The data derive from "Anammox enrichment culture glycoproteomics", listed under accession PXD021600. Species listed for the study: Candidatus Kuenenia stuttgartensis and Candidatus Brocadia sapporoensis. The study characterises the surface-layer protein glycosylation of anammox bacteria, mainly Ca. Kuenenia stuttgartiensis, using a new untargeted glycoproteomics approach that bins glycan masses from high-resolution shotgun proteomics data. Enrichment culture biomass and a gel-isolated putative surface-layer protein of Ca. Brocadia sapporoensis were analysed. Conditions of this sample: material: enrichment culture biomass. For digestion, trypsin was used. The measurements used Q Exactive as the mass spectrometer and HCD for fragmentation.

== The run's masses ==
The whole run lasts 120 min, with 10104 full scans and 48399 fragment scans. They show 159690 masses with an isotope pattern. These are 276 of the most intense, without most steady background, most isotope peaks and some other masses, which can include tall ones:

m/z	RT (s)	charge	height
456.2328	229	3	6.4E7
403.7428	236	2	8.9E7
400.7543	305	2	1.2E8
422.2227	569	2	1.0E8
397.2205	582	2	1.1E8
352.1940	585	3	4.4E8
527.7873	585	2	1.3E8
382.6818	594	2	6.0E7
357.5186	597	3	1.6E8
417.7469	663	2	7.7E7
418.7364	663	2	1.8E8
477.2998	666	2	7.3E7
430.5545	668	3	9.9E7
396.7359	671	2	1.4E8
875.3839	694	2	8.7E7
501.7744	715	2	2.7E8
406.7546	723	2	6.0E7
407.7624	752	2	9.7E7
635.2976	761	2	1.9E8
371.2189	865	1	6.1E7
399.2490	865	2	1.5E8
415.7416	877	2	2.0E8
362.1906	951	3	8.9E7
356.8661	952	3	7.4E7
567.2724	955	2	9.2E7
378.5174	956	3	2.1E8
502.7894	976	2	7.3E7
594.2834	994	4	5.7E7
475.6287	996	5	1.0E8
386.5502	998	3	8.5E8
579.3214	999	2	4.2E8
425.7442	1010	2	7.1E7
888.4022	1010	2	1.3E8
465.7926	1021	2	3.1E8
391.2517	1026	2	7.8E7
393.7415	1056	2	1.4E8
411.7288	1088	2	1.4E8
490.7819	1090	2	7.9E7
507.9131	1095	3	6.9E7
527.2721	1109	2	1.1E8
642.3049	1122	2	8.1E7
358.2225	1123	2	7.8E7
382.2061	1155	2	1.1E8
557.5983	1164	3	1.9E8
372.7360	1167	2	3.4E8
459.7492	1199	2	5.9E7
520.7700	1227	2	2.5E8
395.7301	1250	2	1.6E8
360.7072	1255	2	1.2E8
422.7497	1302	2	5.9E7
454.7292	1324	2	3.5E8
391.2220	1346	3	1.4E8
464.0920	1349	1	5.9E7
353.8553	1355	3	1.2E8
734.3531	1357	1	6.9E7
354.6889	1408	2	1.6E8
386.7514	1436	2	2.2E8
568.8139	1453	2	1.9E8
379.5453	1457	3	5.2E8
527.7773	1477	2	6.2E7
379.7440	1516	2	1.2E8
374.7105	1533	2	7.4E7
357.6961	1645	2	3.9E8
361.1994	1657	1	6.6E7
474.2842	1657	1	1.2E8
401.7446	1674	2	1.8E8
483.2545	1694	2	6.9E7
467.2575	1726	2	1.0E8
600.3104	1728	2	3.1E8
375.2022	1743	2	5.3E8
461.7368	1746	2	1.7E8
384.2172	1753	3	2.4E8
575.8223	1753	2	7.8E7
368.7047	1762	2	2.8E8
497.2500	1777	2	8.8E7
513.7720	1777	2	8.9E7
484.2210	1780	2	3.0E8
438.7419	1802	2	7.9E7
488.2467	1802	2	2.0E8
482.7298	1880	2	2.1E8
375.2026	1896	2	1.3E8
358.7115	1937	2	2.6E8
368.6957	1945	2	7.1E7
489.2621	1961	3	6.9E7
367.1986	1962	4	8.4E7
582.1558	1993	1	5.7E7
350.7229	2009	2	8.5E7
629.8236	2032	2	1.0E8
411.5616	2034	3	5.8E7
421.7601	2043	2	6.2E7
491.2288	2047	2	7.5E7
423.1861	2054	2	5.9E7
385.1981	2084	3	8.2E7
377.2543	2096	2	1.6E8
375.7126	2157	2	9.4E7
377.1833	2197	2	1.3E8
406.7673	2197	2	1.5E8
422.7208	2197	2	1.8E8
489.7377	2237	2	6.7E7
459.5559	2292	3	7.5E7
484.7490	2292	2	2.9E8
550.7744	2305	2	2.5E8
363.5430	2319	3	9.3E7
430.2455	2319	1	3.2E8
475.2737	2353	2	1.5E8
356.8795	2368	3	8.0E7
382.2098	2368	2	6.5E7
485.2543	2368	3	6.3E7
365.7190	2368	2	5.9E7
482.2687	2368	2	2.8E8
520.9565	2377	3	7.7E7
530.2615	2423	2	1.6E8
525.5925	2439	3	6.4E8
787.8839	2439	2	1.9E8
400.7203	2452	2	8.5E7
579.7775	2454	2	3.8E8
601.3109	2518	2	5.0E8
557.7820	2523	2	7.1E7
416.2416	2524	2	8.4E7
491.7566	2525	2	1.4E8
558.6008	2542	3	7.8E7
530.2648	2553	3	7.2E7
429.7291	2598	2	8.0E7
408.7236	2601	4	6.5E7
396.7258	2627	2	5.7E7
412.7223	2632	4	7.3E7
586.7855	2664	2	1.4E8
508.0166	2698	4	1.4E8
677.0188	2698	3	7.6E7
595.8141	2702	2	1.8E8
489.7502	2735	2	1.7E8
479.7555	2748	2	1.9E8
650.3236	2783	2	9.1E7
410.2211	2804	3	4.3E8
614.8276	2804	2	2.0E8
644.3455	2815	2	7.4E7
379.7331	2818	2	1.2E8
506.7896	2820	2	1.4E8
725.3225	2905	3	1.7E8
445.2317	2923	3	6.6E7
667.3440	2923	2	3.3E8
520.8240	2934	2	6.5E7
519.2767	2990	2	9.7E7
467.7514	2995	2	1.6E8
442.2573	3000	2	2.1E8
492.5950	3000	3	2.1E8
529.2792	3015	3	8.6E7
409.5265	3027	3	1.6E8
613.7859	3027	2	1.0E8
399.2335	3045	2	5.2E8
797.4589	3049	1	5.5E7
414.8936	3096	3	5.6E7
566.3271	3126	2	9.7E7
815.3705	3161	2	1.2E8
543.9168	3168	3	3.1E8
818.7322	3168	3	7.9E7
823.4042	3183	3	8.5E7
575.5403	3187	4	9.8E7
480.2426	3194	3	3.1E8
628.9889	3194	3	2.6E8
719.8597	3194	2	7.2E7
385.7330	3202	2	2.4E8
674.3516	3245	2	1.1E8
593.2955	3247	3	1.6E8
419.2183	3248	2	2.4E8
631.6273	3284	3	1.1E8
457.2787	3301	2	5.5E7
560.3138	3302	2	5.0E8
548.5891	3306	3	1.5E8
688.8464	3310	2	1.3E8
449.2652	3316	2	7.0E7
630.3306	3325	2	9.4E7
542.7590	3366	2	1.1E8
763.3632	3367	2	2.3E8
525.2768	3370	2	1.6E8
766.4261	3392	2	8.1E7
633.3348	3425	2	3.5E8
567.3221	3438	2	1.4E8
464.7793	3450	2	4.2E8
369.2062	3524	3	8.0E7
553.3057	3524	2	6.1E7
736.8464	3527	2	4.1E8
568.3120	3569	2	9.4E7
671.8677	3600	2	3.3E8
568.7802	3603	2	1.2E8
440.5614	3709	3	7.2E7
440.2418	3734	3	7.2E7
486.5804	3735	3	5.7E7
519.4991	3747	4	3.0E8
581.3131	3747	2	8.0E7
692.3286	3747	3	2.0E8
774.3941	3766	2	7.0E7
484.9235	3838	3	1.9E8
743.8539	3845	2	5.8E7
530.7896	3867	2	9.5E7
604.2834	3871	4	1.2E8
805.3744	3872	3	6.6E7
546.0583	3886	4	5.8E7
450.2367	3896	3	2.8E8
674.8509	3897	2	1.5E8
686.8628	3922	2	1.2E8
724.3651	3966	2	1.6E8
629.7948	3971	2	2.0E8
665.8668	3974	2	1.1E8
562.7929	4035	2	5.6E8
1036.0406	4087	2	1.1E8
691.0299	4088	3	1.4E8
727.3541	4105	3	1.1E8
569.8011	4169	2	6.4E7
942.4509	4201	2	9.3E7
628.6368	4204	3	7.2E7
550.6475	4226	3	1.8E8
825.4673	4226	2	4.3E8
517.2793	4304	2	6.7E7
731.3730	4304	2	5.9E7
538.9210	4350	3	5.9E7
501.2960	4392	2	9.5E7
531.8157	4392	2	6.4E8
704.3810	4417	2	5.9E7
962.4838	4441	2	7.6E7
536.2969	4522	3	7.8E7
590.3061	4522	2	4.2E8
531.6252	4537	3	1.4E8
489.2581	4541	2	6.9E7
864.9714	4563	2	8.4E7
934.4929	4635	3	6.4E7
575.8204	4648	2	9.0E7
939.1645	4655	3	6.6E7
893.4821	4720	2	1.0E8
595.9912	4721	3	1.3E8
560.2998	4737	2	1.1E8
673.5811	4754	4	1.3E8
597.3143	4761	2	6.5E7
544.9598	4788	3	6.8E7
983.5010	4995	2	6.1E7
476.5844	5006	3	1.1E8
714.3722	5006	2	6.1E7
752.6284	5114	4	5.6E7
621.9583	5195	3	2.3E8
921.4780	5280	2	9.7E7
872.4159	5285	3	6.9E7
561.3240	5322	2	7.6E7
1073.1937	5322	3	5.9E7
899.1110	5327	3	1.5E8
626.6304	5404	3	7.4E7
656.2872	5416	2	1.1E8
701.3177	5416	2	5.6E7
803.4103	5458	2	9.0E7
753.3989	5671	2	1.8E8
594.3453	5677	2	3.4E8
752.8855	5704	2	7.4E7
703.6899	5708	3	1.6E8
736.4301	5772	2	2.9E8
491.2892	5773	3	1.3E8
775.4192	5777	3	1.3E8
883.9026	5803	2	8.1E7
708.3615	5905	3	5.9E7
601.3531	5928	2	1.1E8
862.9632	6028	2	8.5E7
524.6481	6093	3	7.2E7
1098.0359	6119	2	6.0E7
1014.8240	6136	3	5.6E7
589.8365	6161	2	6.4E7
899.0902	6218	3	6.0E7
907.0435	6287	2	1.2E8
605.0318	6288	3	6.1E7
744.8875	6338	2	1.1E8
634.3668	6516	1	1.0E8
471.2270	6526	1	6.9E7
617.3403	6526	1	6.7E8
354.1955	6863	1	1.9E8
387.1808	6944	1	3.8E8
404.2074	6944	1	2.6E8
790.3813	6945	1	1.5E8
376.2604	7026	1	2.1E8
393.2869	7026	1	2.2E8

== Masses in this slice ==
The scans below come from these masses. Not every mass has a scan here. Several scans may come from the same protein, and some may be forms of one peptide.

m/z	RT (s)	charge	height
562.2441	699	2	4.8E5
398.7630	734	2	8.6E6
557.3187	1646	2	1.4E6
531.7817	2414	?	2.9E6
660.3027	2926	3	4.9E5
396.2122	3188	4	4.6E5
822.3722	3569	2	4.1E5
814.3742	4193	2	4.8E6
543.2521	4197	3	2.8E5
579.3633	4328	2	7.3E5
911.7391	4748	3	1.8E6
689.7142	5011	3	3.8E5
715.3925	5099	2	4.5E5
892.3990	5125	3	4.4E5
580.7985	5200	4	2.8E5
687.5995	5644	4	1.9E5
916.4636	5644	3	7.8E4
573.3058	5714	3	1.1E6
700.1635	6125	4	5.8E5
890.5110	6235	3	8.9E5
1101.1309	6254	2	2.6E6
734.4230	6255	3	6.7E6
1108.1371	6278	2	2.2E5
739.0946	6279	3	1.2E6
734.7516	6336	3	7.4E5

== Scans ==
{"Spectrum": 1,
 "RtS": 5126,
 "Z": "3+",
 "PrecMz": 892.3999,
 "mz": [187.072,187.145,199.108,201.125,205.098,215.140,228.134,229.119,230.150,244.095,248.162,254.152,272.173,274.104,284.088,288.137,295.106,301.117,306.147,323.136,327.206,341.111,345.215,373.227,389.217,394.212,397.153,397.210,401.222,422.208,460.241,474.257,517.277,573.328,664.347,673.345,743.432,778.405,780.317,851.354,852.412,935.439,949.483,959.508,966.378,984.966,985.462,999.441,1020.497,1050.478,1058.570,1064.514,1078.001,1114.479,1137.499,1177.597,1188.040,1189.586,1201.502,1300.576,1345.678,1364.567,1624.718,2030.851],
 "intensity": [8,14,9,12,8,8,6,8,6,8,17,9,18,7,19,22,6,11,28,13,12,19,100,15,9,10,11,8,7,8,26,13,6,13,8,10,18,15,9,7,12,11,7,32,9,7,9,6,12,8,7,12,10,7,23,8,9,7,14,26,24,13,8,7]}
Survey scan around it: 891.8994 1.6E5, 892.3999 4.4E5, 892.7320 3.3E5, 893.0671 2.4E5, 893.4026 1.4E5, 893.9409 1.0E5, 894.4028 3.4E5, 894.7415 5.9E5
First choice: GNEGYDAGANRYCDMVSEGIIDPTK
P(correct): 0.90
Peak identities: y3 345.215 | y9 959.508 | y4 460.241 | y24-18^2+ 1300.576 | b3-17 284.088 | b4-17 341.111 | y7 743.432 | y2 248.162 | y5 573.328 | internal ID-28 201.125 | y3-18 327.206 | b3 301.117 | y20^2+ 1078.001 | y18^2+ isotope 985.462 | y22^2+ 1188.040 | internal PT 199.108 | internal NE 244.095 | internal ID 229.119 | internal EG 187.072 | y10 1058.570 | y18^2+ 984.966 | internal SEG 274.104 | y2-18 230.150

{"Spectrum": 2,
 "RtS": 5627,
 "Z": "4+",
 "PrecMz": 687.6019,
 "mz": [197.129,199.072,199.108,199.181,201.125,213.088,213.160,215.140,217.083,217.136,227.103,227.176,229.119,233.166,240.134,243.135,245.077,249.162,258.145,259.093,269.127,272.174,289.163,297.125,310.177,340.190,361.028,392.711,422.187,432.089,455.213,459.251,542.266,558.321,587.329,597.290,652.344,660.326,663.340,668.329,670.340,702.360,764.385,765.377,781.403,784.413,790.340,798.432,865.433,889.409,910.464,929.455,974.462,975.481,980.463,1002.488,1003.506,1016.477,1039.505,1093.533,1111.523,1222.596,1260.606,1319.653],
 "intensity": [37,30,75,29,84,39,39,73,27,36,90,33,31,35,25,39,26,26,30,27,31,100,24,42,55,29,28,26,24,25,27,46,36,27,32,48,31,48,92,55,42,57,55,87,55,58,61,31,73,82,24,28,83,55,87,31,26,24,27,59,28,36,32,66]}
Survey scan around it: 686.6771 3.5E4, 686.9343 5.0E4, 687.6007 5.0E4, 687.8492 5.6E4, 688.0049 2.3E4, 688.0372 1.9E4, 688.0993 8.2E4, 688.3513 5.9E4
First choice: GLESLTEEEKAQLPEIDTTGFFHR
P(correct): 0.90
Peak identities: y5 663.340 | y8 980.463 | y7 865.433 | y11 1319.653 | y9 1093.533 | y6 764.385 | y11^2+ 660.326 | y3 459.251 | y10 1222.596

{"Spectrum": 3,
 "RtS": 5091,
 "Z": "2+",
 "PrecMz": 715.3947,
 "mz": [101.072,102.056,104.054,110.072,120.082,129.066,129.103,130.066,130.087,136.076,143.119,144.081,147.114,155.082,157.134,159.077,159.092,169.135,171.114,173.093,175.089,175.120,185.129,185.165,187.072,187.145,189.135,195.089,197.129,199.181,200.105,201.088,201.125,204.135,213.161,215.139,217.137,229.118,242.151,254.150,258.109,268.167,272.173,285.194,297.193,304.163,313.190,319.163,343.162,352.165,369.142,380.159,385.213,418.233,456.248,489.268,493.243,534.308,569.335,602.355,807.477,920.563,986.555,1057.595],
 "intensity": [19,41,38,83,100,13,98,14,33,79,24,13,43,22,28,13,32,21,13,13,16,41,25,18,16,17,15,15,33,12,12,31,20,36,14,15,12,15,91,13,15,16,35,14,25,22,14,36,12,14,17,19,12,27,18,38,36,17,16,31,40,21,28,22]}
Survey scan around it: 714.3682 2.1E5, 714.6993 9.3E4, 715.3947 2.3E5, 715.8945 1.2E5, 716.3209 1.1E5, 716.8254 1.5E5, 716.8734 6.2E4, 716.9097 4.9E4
First choice: AGLMAGDVILAVDGK
P(correct): 0.99
Peak identities: y1-18 129.103 | b3 242.151 | y1 147.114 | imm(M) 104.054 | y5 489.268 | y3 319.163 | y2 204.135 | y1-17 130.087 | y6 602.355 | y10 986.555 | y4 418.233 | y11 1057.595 | a2 101.072 | b2 129.066 | internal GDVI 385.213 | internal AGDV 343.162

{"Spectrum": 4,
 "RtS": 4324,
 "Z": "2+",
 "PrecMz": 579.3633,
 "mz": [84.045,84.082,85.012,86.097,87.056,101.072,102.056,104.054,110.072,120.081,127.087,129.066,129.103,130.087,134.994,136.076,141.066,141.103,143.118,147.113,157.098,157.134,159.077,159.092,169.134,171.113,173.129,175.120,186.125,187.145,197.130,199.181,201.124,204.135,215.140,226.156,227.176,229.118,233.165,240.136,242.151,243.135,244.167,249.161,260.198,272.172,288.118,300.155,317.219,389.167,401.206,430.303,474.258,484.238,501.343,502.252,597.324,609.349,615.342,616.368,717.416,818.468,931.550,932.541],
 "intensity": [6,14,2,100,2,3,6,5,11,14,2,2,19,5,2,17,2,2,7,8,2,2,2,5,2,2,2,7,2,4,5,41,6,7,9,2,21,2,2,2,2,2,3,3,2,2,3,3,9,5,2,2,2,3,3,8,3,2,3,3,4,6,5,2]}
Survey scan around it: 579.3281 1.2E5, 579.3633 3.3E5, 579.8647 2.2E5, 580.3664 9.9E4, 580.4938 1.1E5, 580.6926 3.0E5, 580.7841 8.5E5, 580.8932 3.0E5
First choice: LLLTTDAIIGK
P(correct): 0.99
Peak identities: imm(L/I) 86.097 | a2 199.181 | b2 227.176 | y1-18 129.103 | imm(K-17) 84.082 | internal LT 215.140 | y3 317.219 | y1 147.113 | y2 204.135 | internal IG-28 143.118 | y8 818.468 | y1-17 130.087 | y9 931.550 | internal TTDA 389.167 | internal LT-18 197.130 | internal LT-28 187.145 | y7 717.416 | internal DAI 300.155 | y5 501.343 | internal TDA 288.118 | y6 616.368 | internal IG 171.113 | y4 430.303 | internal TDAI 401.206 | y2-18 186.125

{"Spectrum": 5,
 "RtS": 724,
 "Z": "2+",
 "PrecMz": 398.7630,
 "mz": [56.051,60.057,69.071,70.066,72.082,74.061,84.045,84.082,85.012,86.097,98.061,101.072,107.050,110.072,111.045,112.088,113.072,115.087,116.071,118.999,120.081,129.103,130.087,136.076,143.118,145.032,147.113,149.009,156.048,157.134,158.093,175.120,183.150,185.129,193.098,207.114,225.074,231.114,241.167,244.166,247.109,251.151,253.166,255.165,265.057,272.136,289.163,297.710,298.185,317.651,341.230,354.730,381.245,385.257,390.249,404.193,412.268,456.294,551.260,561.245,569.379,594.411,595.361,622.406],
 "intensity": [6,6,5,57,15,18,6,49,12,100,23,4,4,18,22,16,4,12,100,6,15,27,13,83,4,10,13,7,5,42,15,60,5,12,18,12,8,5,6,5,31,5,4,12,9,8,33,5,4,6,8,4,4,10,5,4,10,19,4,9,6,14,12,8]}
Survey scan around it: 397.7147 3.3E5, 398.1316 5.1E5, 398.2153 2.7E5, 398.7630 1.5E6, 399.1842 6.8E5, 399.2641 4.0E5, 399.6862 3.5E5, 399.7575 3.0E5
First choice: ALRAPLR
P(correct): 0.90
Peak identities: imm(L/I) 86.097 | y1 175.120 | imm(P) 70.066 | a2 157.134 | y4 456.294 | imm(R-17) 112.088 | y1-17 158.093 | a6 594.411 | b2 185.129 | b5^2+ 255.165 | y3 385.257 | b4 412.268 | b3 341.230 | b6 622.406 | parent-17^2+ 390.249 | y5-17^2+ 298.185 | y6-17^2+ 354.730

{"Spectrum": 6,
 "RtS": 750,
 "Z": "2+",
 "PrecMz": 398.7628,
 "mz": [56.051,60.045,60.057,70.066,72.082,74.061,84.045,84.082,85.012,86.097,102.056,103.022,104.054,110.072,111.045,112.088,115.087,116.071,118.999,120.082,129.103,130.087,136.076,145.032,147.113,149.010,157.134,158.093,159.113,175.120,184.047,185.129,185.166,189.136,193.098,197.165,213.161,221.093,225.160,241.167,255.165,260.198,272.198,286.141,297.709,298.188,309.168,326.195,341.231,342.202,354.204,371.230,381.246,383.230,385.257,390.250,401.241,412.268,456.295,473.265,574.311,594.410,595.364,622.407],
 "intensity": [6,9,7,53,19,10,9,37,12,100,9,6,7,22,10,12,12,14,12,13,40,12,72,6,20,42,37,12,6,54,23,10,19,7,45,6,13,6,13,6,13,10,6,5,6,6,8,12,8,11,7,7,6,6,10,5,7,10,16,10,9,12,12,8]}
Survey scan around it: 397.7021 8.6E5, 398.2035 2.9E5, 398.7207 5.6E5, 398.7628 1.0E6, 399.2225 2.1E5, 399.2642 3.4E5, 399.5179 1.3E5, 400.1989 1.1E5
The same precursor as scan 5 and at about the same time. Shared peaks include scan 5's b2, b3, b4, b5^2+, b6, y1, y3 and y4.
First choice: ALRAPLR
P(correct): 0.98
Peak identities: imm(L/I) 86.097 | y1 175.120 | imm(P) 70.066 | a2 157.134 | y4 456.295 | b5^2+ 255.165 | y5-17 595.364 | imm(R-17) 112.088 | a6 594.410 | y1-17 158.093 | y3 385.257 | b2 185.129 | b4 412.268 | b3 341.231 | b6 622.407 | y5-17^2+ 298.188 | parent-17^2+ 390.250

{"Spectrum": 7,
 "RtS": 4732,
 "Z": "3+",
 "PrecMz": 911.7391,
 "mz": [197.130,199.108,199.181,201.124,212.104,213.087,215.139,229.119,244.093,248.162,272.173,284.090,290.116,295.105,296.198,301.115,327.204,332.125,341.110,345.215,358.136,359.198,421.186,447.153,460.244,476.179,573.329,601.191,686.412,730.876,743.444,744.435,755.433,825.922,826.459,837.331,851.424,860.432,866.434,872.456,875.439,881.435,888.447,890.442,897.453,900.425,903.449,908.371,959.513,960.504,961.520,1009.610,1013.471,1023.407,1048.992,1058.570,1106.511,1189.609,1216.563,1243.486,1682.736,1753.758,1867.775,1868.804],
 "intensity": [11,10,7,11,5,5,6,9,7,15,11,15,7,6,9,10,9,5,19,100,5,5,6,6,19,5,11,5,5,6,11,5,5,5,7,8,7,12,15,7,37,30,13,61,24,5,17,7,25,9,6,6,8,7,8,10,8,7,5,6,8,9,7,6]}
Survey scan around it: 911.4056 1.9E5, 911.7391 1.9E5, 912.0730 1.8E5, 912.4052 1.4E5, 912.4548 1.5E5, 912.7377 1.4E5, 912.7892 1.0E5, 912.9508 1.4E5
First choice: GNEGYDAGANRYC[Carbamidomethyl]DMVSEGIIDPTK as its M+1 isotope
P(correct): 0.98
Peak identities: y3 345.215 | y9 959.513 | b4-17 341.110 | y4 460.244 | y2 248.162 | b3-17 284.090 | y5 573.329 | y7 743.444 | b3 301.115 | y10 1058.570 | y3-18 327.204 | y19^2+ 1048.992 | y18^2+ 1013.471 | y20^2+ 1106.511 | y8 872.456 | internal DAG 244.093 | y11 1189.609 | b4 358.136 | y6 686.412 | y22^2+ 1216.563

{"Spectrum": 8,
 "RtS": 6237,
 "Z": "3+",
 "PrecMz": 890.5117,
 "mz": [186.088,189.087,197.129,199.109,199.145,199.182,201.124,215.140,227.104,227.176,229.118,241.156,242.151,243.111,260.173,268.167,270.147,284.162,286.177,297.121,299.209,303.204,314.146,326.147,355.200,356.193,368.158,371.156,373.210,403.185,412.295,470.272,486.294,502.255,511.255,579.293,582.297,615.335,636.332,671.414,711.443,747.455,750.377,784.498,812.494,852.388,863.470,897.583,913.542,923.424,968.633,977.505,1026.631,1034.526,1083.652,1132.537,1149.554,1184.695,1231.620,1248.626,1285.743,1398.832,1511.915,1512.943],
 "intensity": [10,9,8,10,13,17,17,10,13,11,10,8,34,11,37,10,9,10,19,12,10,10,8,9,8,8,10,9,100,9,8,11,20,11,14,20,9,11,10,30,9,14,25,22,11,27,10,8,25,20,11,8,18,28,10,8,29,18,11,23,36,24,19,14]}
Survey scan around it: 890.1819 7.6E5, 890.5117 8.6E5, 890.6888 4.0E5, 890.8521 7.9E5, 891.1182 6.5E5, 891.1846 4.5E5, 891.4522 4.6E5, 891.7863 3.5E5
First choice: TALQNAASVSTLLLTTDAIIGKIPEK as its M+1 isotope
P(correct): 0.65
Other possibilities: TALQN[Deamidated]AASVSTLLLTTDAIIGKIPEK - 0.20
Peak identities (first sequence): y3 373.210 | y12 1285.743 | y6 671.414 | y13 1398.832 | y7 784.498 | y4 486.294 | b3 286.177 | y14 1511.915 | y11 1184.695 | y14-18^2+ 747.455 | b5-17 511.255 | b3-18 268.167 | internal IGK 299.209 | y10 1083.652 | b6-17 582.297 | internal QNA 314.146 | y3-18 355.200 | internal LQN 356.193 | y8 897.583 | internal IIGK 412.295

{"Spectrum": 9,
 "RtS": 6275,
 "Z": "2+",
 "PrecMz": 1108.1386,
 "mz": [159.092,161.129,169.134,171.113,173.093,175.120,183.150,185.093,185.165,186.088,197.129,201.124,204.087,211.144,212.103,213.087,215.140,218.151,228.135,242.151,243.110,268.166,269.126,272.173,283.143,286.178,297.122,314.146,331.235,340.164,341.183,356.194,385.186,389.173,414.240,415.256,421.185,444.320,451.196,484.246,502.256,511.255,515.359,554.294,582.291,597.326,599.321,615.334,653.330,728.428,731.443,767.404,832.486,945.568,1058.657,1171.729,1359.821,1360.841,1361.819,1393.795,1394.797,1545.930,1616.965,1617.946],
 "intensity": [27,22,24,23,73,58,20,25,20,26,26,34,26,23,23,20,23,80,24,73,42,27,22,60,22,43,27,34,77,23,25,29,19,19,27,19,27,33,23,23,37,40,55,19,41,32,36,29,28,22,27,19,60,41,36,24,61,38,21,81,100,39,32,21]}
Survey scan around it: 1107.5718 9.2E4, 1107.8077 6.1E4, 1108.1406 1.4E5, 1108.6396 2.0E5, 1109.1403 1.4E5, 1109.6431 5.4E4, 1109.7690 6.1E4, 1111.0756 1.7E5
First choice: none found

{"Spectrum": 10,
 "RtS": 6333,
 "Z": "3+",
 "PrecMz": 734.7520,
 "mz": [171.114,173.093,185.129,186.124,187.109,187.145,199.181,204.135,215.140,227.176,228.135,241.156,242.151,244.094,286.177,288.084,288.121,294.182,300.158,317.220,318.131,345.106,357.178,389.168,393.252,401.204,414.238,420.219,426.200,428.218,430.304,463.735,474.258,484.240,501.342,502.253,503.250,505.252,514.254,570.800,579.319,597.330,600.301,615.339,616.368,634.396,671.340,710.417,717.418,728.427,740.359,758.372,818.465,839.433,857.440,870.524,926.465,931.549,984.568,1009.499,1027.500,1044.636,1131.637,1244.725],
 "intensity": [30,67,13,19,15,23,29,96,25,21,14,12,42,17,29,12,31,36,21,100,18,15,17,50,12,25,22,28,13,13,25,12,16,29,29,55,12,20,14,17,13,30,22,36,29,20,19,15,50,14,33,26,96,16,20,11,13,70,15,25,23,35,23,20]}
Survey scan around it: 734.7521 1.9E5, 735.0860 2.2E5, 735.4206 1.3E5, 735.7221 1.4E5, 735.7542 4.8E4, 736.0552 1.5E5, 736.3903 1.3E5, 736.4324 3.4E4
Relative to scan 4, the neutral mass is about 1044.52 Da heavier. Shared peaks include scan 4's y2, y3, y4, y5, y6, y7, y8 and y9.
First choice: TALQN[Deamidated]AASVSTLLLTTDAIIGK
P(correct): 0.95
Peak identities: y3 317.220 | y2 204.135 | y8 818.465 | y9 931.549 | b2 173.093 | internal TTDA 389.168 | y7 717.418 | internal LQ 242.151 | y10 1044.636 | b8-18 740.359 | internal TDA 288.121 | internal IG 171.114 | b3 286.177 | y5 501.342 | internal LL-28 199.181 | y6 616.368 | b8 758.372 | internal TDAI 401.204 | y4 430.304 | internal TL 215.140 | internal TL-28 187.145 | b6 600.301 | b4 414.238 | internal DAI 300.158 | internal LL 227.176 | b9 857.440 | y2-18 186.124 | b7 671.340 | internal TTD 318.131 | internal LQN[Deamidated] 357.178 | internal QN[Deamidated] 244.094 | b9-18 839.433 | y2-17 187.109 | internal ALQN[Deamidated] 428.218 | internal AL 185.129 | b10-18 926.465

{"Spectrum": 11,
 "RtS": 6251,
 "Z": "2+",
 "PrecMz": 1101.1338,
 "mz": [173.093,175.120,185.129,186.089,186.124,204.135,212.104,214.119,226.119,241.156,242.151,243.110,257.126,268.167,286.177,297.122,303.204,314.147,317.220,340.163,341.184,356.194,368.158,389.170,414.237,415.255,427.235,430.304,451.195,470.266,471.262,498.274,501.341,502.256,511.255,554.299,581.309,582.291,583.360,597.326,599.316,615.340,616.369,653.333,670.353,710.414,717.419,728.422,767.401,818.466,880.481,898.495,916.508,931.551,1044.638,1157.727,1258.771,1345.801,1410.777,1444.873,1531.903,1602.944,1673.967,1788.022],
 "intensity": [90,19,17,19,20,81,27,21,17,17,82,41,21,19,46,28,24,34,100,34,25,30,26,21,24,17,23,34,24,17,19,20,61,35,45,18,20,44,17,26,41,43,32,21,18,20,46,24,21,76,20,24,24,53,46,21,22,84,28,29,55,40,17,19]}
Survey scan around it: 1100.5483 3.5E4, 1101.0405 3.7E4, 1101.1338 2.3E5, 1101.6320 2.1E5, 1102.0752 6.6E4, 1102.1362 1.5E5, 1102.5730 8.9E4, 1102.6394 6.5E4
Against scan 10, this peptide measures about 0.98 Da lighter. The peaks in common include scan 10's y3, y4, y5, y6, y7, y8, y9 and y10. Moved by the same mass: that scan's b6 to 599.316, b7 to 670.353.
First choice: TALQNAASVSTLLLTTDAIIGK
P(correct): 0.99
Peak identities: y3 317.220 | b2 173.093 | y13 1345.801 | internal LQ 242.151 | y2 204.135 | y8 818.466 | y5 501.341 | y15 1531.903 | y9 931.551 | b3 286.177 | y10 1044.638 | y7 717.419 | b5-17 511.255 | b6-17 582.291 | b6 599.316 | internal QN 243.110 | y16 1602.944 | internal QNA 314.147 | y4 430.304 | y6 616.369 | internal LQN 356.194 | y14 1444.873 | b4 414.237 | internal ALQN 427.235 | y12 1258.771 | b7-17 653.333 | internal NAA 257.126 | internal TTDA 389.170 | y11 1157.727 | y2-18 186.124 | b6-18 581.309 | y18 1788.022 | internal NA 186.089 | b3-18 268.167 | b7 670.353 | internal STLL 415.255 | internal AL 185.129 | y17 1673.967

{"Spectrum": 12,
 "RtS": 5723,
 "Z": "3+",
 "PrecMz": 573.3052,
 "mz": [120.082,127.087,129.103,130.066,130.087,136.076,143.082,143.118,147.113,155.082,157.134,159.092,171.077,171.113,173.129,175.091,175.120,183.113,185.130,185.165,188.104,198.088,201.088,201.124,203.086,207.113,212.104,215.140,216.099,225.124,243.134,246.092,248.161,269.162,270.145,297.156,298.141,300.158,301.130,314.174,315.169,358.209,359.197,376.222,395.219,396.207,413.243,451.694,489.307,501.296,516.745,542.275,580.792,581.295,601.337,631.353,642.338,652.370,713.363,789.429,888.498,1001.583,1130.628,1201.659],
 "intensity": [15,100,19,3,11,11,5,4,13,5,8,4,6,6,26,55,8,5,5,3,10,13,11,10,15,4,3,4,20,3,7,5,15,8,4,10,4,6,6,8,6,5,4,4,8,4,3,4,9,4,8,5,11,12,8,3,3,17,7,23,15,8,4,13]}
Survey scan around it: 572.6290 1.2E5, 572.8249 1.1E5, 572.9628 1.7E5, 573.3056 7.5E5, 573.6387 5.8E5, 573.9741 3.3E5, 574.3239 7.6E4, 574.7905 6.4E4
First choice: AMNTVAELVHYLQTK
P(correct): 0.99
Peak identities: a2 175.091 | y6 789.429 | y1-18 129.103 | y5 652.370 | y7 888.498 | b2 203.086 | y2 248.161 | y10 1201.659 | y1 147.113 | y1-17 130.087 | imm(Y) 136.076 | internal NTV-18 297.156 | y4 489.307 | y10^2+ 601.337 | y6^2+ 395.219 | internal AEL 314.174 | y8 1001.583 | internal VAE 300.158 | internal NTV 315.169 | y3-18 358.209 | internal HYLQ 542.275 | y9 1130.628 | y3 376.222 | y8^2+ 501.296 | y3-17 359.197 | internal VAEL 413.243

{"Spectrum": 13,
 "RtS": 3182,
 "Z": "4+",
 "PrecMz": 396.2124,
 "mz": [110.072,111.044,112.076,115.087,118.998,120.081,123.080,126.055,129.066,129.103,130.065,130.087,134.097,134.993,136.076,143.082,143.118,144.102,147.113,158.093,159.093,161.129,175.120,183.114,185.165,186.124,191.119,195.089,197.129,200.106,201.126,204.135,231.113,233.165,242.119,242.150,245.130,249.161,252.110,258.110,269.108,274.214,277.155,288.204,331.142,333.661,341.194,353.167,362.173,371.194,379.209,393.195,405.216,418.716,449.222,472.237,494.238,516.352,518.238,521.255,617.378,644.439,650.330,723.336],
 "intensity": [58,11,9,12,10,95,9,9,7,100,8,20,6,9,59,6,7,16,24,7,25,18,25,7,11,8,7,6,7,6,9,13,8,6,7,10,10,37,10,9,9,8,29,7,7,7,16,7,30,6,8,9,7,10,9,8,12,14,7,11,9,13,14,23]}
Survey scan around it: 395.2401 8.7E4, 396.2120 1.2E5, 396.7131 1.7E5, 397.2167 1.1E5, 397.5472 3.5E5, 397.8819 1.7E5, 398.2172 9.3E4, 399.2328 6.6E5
First choice: IYLQEVIGGHMHGK
P(correct): 0.99
Peak identities: y1-18 129.103 | imm(Y) 136.076 | imm(H) 110.072 | a2 249.161 | y7^2+ 362.173 | b2 277.155 | y1 147.113 | y7 723.336 | y1-17 130.087 | y3 341.194 | y2 204.135 | internal GGH 252.110 | y8^2+ 418.716 | y2-18 186.124 | y4 472.237 | y6^2+ 333.661 | internal YLQ 405.216 | internal LQE 371.194

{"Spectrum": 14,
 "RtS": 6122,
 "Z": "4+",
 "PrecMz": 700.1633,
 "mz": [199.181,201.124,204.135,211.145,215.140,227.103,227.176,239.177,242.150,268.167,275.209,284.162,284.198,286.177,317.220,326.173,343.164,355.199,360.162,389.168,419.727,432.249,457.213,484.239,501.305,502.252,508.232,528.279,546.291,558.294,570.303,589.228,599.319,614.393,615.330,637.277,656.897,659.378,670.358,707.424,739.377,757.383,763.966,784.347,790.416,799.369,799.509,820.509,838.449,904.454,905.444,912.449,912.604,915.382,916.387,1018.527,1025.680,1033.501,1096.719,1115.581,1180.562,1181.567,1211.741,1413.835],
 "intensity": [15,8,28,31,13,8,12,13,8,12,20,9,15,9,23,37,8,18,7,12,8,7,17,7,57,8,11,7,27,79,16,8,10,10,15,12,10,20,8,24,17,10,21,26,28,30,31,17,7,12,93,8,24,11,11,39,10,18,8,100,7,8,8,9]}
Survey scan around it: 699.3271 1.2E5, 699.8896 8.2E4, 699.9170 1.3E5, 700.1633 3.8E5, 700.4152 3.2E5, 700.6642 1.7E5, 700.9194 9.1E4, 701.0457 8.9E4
First choice: TALQNAASVSTLLLTTDAIIGKIPEKK as its M+1 isotope
P(correct): 0.99
Peak identities: y4 501.305 | y7 799.509 | y8 912.604 | y13^2+ 707.424 | y14^2+ 763.966 | y2 275.209 | internal PEK 355.199 | b8-18 739.377 | y15^2+ 820.509 | internal IIG 284.198 | internal TTDA 389.168 | b3-18 268.167 | y5 614.393 | b6 599.319 | y9 1025.680 | b8 757.383 | y12^2+ 656.897 | y13 1413.835 | b3 286.177 | y10 1096.719 | y11 1211.741 | y4-18^2+ 242.150 | b7 670.358 | b5 528.279 | b9-18 838.449

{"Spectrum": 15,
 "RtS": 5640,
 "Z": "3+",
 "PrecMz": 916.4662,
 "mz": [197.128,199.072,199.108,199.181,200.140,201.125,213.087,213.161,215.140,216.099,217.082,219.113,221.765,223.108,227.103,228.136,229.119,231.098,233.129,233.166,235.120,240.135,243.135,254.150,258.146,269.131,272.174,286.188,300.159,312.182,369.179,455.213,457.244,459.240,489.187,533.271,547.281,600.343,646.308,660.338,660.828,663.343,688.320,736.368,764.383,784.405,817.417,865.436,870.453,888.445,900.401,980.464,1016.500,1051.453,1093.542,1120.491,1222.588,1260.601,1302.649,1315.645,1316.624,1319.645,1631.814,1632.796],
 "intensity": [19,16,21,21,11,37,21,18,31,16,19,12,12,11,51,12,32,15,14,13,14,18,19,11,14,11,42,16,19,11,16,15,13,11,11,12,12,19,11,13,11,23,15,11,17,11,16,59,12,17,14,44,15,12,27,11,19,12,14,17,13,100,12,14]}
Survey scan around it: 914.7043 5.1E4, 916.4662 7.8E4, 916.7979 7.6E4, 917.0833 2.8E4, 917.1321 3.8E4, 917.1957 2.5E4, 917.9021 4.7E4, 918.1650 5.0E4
Same neutral mass as scan 2, at another charge and at about the same time. Recurring here: scan 2's y5, y6, y7, y8, y9, y10, y11 and y11^2+.
First choice: GLESLTEEEKAQLPEIDTTGFFHR
P(correct): 0.90
Peak identities: y11 1319.645 | y7 865.436 | y8 980.464 | y9 1093.542 | y5 663.343 | y10 1222.588 | b3 300.159 | y6 764.383 | b12 1315.645 | b4-18 369.179 | internal PEID 455.213 | internal EKAQ 457.244 | y11^2+ 660.338 | y14 1631.814 | y9^2+ 547.281 | internal TEEE 489.187 | y2 312.182 | y5-17 646.308 | y3 459.240

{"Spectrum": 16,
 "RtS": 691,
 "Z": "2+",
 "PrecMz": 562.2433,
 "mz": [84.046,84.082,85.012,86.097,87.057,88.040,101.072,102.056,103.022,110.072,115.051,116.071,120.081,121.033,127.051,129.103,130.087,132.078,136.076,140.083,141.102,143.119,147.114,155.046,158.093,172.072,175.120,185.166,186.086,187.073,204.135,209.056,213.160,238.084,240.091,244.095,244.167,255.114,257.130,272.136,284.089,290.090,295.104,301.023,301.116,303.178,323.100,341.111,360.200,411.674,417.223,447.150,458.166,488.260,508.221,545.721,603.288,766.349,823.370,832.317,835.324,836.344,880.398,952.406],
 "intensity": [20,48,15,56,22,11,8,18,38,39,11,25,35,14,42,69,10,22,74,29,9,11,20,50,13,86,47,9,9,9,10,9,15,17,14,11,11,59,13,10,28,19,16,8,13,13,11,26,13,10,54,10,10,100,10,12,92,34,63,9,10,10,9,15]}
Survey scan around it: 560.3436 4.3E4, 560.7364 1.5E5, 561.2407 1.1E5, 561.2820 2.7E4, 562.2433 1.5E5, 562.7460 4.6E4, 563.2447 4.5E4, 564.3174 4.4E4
First choice: GNEGYDAGANR
P(correct): 0.99
Peak identities: y5 488.260 | y6 603.288 | b2 172.072 | imm(Y) 136.076 | y8 823.370 | y4 417.223 | b2-17 155.046 | y1 175.120 | y7 766.349 | b3-17 284.089 | b4-17 341.111 | imm(N) 87.057 | imm(E-18) 84.046 | imm(E) 102.056 | y9 952.406 | b3 301.116 | y3 360.200 | y1-17 158.093 | internal NE 244.095 | imm(D) 88.040 | b9 835.324 | y2-17 272.136 | internal EG 187.073 | internal AN 186.086

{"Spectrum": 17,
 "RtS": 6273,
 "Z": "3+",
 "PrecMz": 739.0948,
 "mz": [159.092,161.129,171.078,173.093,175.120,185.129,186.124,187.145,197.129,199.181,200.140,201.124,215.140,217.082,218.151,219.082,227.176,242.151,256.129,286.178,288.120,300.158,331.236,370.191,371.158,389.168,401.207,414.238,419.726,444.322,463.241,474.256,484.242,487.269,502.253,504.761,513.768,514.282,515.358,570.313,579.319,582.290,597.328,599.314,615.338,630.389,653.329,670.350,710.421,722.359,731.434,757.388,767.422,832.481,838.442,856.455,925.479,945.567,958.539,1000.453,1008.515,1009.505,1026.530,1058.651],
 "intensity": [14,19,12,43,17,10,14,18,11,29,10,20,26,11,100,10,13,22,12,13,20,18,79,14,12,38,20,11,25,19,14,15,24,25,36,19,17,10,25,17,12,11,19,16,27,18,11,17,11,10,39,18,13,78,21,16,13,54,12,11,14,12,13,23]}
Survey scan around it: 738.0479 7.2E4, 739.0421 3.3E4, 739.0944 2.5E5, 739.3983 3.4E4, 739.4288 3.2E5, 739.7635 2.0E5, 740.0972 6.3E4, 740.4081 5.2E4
First choice: no reliable match

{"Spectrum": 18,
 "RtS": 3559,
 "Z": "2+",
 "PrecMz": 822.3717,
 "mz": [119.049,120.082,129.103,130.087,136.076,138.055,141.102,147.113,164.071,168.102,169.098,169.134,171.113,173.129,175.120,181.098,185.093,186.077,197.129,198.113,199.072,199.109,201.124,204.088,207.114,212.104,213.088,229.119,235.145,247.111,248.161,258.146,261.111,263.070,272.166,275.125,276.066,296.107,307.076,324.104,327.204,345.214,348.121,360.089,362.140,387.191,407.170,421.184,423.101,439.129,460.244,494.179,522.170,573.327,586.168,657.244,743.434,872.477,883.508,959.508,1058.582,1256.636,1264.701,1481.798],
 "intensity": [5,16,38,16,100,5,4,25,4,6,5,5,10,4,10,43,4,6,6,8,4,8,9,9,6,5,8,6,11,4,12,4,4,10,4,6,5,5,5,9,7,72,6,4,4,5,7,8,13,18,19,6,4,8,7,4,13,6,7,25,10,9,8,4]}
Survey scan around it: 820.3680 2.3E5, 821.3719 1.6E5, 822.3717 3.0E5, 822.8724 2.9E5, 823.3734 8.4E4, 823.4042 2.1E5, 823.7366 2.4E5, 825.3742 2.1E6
Against scan 1, this peptide measures about 1031.45 Da lighter. Recurring here: scan 1's y2, y3, y4, y5, y7, y9 and y10.
First choice: YC[Carbamidomethyl]DM[Oxidation]VSEGIIDPTK
P(correct): 0.99
Peak identities: imm(Y) 136.076 | y3 345.214 | internal PT-18 181.098 | y1-18 129.103 | y1 147.113 | y9 959.508 | y4 460.244 | b3 439.129 | y1-17 130.087 | internal C[Carbamidomethyl]DM[Oxidation] 423.101 | y7 743.434 | y2 248.161 | y10 1058.582 | internal DM[Oxidation] 263.070 | internal GI 171.113 | b2 324.104 | internal ID-28 201.124 | y12-64 1256.636 | y5 573.327 | internal DP 213.088 | internal PT 199.109 | y3-18 327.204 | b4 586.168 | y8 872.477 | internal ID 229.119 | internal C[Carbamidomethyl]D 276.066 | internal SEGI 387.191 | a2 296.107 | internal M[Oxidation]V 247.111 | b4-64 522.170 | internal DM[Oxidation]V 362.140 | internal DP-28 185.093

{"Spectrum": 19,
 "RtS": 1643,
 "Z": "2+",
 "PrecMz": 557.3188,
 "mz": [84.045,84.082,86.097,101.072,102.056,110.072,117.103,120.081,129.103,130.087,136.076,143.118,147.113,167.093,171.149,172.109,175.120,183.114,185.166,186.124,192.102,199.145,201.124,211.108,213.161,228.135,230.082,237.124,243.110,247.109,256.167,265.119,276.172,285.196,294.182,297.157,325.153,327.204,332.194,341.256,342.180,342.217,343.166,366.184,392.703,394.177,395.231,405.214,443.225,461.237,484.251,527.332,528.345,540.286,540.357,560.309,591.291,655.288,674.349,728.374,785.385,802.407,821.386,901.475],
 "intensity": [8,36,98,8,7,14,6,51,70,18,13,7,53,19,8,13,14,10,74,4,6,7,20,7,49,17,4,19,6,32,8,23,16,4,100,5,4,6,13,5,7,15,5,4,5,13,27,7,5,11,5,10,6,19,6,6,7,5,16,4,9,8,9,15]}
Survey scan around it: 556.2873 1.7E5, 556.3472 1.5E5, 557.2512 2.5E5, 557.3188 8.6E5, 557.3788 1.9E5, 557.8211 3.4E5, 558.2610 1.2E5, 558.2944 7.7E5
First choice: IVVQNVENAK
P(correct): 0.99
Peak identities: imm(L/I) 86.097 | a2 185.166 | y1-18 129.103 | y1 147.113 | b2 213.161 | imm(K-17) 84.082 | y2-17 201.124 | y1-17 130.087 | y6 674.349 | y8 901.475 | y3 332.194 | y4 461.237 | y7-17 785.385 | y7 802.407 | imm(E-18) 84.045 | imm(Q) 101.072 | imm(E) 102.056 | internal VQN 342.180 | y5 560.309 | internal VVQ 327.204 | y7-18^2+ 392.703 | y4-18 443.225

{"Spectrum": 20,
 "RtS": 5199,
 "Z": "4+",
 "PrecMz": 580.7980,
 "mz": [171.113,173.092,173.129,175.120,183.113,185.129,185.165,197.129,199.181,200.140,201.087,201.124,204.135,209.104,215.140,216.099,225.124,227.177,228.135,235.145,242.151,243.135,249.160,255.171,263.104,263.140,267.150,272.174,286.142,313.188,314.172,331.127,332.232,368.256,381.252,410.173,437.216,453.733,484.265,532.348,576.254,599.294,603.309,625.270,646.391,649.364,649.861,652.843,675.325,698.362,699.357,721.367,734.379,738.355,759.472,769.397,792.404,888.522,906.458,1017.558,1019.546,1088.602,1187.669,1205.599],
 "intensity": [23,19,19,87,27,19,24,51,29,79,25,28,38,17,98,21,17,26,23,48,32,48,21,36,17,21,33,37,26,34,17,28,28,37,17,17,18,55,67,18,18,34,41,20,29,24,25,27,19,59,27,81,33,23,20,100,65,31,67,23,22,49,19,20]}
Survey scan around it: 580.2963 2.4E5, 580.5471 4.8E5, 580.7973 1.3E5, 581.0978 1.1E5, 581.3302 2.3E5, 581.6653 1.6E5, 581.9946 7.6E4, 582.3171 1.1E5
First choice: FFDSAGIIYVGEIHAVDATHR as its M+2 isotope
P(correct): 0.99
Peak identities: y7 769.397 | y1 175.120 | y8 906.458 | y4 484.265 | y6 698.362 | y8^2+ 453.733 | y11^2+ 603.309 | y5 599.294 | y13^2+ 734.379 | a2 267.150 | internal AGI 242.151 | internal DSAG 331.127 | y12^2+ 652.843 | internal VGE 286.142 | b7 738.355 | y9 1019.546 | internal SAG 216.099 | y11 1205.599 | b6 625.270 | internal GEIH 437.216 | b3 410.173

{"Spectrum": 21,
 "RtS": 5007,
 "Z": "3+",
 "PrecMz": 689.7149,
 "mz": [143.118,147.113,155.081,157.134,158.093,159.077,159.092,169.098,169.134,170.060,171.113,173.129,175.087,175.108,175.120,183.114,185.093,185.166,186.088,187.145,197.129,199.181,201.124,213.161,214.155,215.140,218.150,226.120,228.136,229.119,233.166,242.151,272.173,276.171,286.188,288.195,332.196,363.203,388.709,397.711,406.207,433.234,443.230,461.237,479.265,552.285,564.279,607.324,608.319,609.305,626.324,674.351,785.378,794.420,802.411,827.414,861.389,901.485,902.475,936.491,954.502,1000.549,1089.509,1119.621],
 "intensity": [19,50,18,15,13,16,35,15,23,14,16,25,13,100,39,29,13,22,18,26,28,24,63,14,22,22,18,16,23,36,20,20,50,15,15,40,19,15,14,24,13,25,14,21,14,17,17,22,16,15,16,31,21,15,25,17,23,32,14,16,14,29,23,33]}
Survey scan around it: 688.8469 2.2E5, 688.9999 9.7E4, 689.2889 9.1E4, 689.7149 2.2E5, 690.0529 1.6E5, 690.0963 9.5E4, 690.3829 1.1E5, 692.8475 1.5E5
Against scan 19, this peptide measures about 953.50 Da heavier. Shared peaks include scan 19's y1, y3, y4, y6, y7 and y8.
First choice: QIAANAGVSAAIVVQNVENAK
P(correct): 0.99
Peak identities: y2-17 201.124 | y1 147.113 | y8 901.485 | y6 674.351 | y9 1000.549 | y7 802.411 | internal AGV 228.136 | a2 214.155 | y7-17 785.378 | y4 461.237 | b2 242.151 | y3 332.196 | y2 218.150 | b6-17 552.285 | b11-18 936.491 | b7 626.324 | b7-18 608.319 | b7-17 609.305 | b9-18 794.420 | b11 954.502 | y4-18 443.230

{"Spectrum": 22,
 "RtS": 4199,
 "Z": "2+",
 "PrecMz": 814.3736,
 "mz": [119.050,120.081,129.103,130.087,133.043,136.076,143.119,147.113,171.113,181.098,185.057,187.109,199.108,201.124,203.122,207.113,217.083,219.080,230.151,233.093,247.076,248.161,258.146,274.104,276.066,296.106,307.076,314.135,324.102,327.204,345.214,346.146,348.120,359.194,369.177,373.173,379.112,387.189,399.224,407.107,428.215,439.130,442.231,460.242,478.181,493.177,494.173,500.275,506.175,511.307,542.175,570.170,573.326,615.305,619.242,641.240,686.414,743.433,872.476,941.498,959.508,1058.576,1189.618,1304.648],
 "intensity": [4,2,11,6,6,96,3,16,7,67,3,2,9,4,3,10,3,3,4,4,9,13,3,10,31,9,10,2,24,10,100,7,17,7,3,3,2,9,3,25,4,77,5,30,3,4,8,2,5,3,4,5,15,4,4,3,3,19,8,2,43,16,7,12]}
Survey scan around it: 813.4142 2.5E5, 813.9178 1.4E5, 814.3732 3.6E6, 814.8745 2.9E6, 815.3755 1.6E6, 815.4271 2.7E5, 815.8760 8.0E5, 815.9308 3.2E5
Relative to scan 18, this peptide measures about 16.00 Da lighter. Shared peaks include that scan's y2, y3, y4, y5, y7, y8, y9 and y10. Moved by the same mass: scan 18's b4 to 570.170.
First choice: YC[Carbamidomethyl]DMVSEGIIDPTK
P(correct): 0.99
Peak identities: y3 345.214 | imm(Y) 136.076 | b3 439.130 | internal PT-18 181.098 | y9 959.508 | internal C[Carbamidomethyl]D 276.066 | y4 460.242 | internal C[Carbamidomethyl]DM 407.107 | b2 324.102 | y7 743.433 | y1 147.113 | y10 1058.576 | y5 573.326 | y2 248.161 | y12 1304.648 | y1-18 129.103 | y3-18 327.204 | internal SEG 274.104 | internal PT 199.108 | a2 296.106 | internal DM 247.076 | internal SEGI 387.189 | y8 872.476 | y11 1189.618 | internal GI 171.113 | internal DMV 346.146 | y1-17 130.087 | imm(C(cam)) 133.043 | b4 570.170 | internal C[Carbamidomethyl]DMV 506.175 | y4-18 442.231 | y2-18 230.151 | a4 542.175 | internal GI-28 143.119 | internal DM-28 219.080 | y6 686.414 | internal SE 217.083 | internal GIID 399.224 | internal VSEG 373.173 | internal DPT 314.135 | y9-18 941.498 | internal VS 187.109

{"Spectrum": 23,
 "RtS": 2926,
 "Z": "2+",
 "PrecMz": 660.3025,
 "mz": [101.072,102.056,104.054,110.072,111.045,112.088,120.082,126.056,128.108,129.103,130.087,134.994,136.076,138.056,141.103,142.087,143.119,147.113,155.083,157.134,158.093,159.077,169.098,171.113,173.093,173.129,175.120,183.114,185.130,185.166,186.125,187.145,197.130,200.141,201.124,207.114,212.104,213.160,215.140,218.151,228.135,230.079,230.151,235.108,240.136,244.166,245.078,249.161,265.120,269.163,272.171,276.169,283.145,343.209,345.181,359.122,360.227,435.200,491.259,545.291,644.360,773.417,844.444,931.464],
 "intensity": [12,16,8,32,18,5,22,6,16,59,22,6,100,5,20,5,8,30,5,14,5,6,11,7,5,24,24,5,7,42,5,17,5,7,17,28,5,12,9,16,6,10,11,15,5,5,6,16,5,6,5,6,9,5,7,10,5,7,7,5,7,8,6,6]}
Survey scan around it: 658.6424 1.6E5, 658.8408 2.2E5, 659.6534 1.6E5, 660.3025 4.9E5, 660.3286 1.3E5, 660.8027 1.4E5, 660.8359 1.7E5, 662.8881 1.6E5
First choice: no reliable match

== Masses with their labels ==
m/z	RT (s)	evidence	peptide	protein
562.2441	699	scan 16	GNEGYDAGANR	groEL
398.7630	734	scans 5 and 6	ALRAPLR	groEL
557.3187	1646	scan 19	IVVQNVENAK	groEL
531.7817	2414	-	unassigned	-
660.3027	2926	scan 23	unassigned	-
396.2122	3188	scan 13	IYLQEVIGGHMHGK	PDZ domain-containing protein (Q1Q6F8)
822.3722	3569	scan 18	YC[Carbamidomethyl]DM[Oxidation]VSEGIIDPTK	groEL
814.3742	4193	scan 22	YC[Carbamidomethyl]DMVSEGIIDPTK	groEL
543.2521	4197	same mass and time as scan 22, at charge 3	YC[Carbamidomethyl]DMVSEGIIDPTK	groEL
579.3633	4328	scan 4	LLLTTDAIIGK	groEL
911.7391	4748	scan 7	GNEGYDAGANRYC[Carbamidomethyl]DMVSEGIIDPTK as its M+1 isotope	groEL
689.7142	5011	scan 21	QIAANAGVSAAIVVQNVENAK	groEL
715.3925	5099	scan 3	AGLMAGDVILAVDGK	PDZ domain-containing protein (Q1Q6F8)
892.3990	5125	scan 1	GNEGYDAGANRYCDMVSEGIIDPTK	groEL
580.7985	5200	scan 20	FFDSAGIIYVGEIHAVDATHR as its M+2 isotope	PDZ domain-containing protein (Q1Q6F8)
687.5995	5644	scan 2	GLESLTEEEKAQLPEIDTTGFFHR	PDZ domain-containing protein (Q1Q6F8)
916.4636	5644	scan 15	GLESLTEEEKAQLPEIDTTGFFHR	PDZ domain-containing protein (Q1Q6F8)
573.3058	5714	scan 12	AMNTVAELVHYLQTK	PDZ domain-containing protein (Q1Q6F8)
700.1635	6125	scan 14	TALQNAASVSTLLLTTDAIIGKIPEKK as its M+1 isotope	groEL
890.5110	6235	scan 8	TALQNAASVSTLLLTTDAIIGKIPEK as its M+1 isotope (uncertain)	groEL
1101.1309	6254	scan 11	TALQNAASVSTLLLTTDAIIGK	groEL
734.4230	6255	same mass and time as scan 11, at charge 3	TALQNAASVSTLLLTTDAIIGK	groEL
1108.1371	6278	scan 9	unassigned	-
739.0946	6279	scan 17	unassigned	-
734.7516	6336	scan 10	TALQN[Deamidated]AASVSTLLLTTDAIIGK	groEL

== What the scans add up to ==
- Scans 1, 4, 5, 6, 7, 8, 10, 11, 14, 16, 18, 19, 21 and 22: 10 peptides of Chaperonin GroEL (groEL, Q1PXW0, Kuenenia stuttgartiensis). These scans cover residues 487-539 and 543-569 of its 587 residues.
- Scans 2, 3, 12, 13, 15 and 20: 5 peptides of PDZ domain-containing protein (KsCSTR_36640, Q1Q6F8, Kuenenia stuttgartiensis). These scans cover residues 371-391, 484-521 and 656-685 of its 712 residues.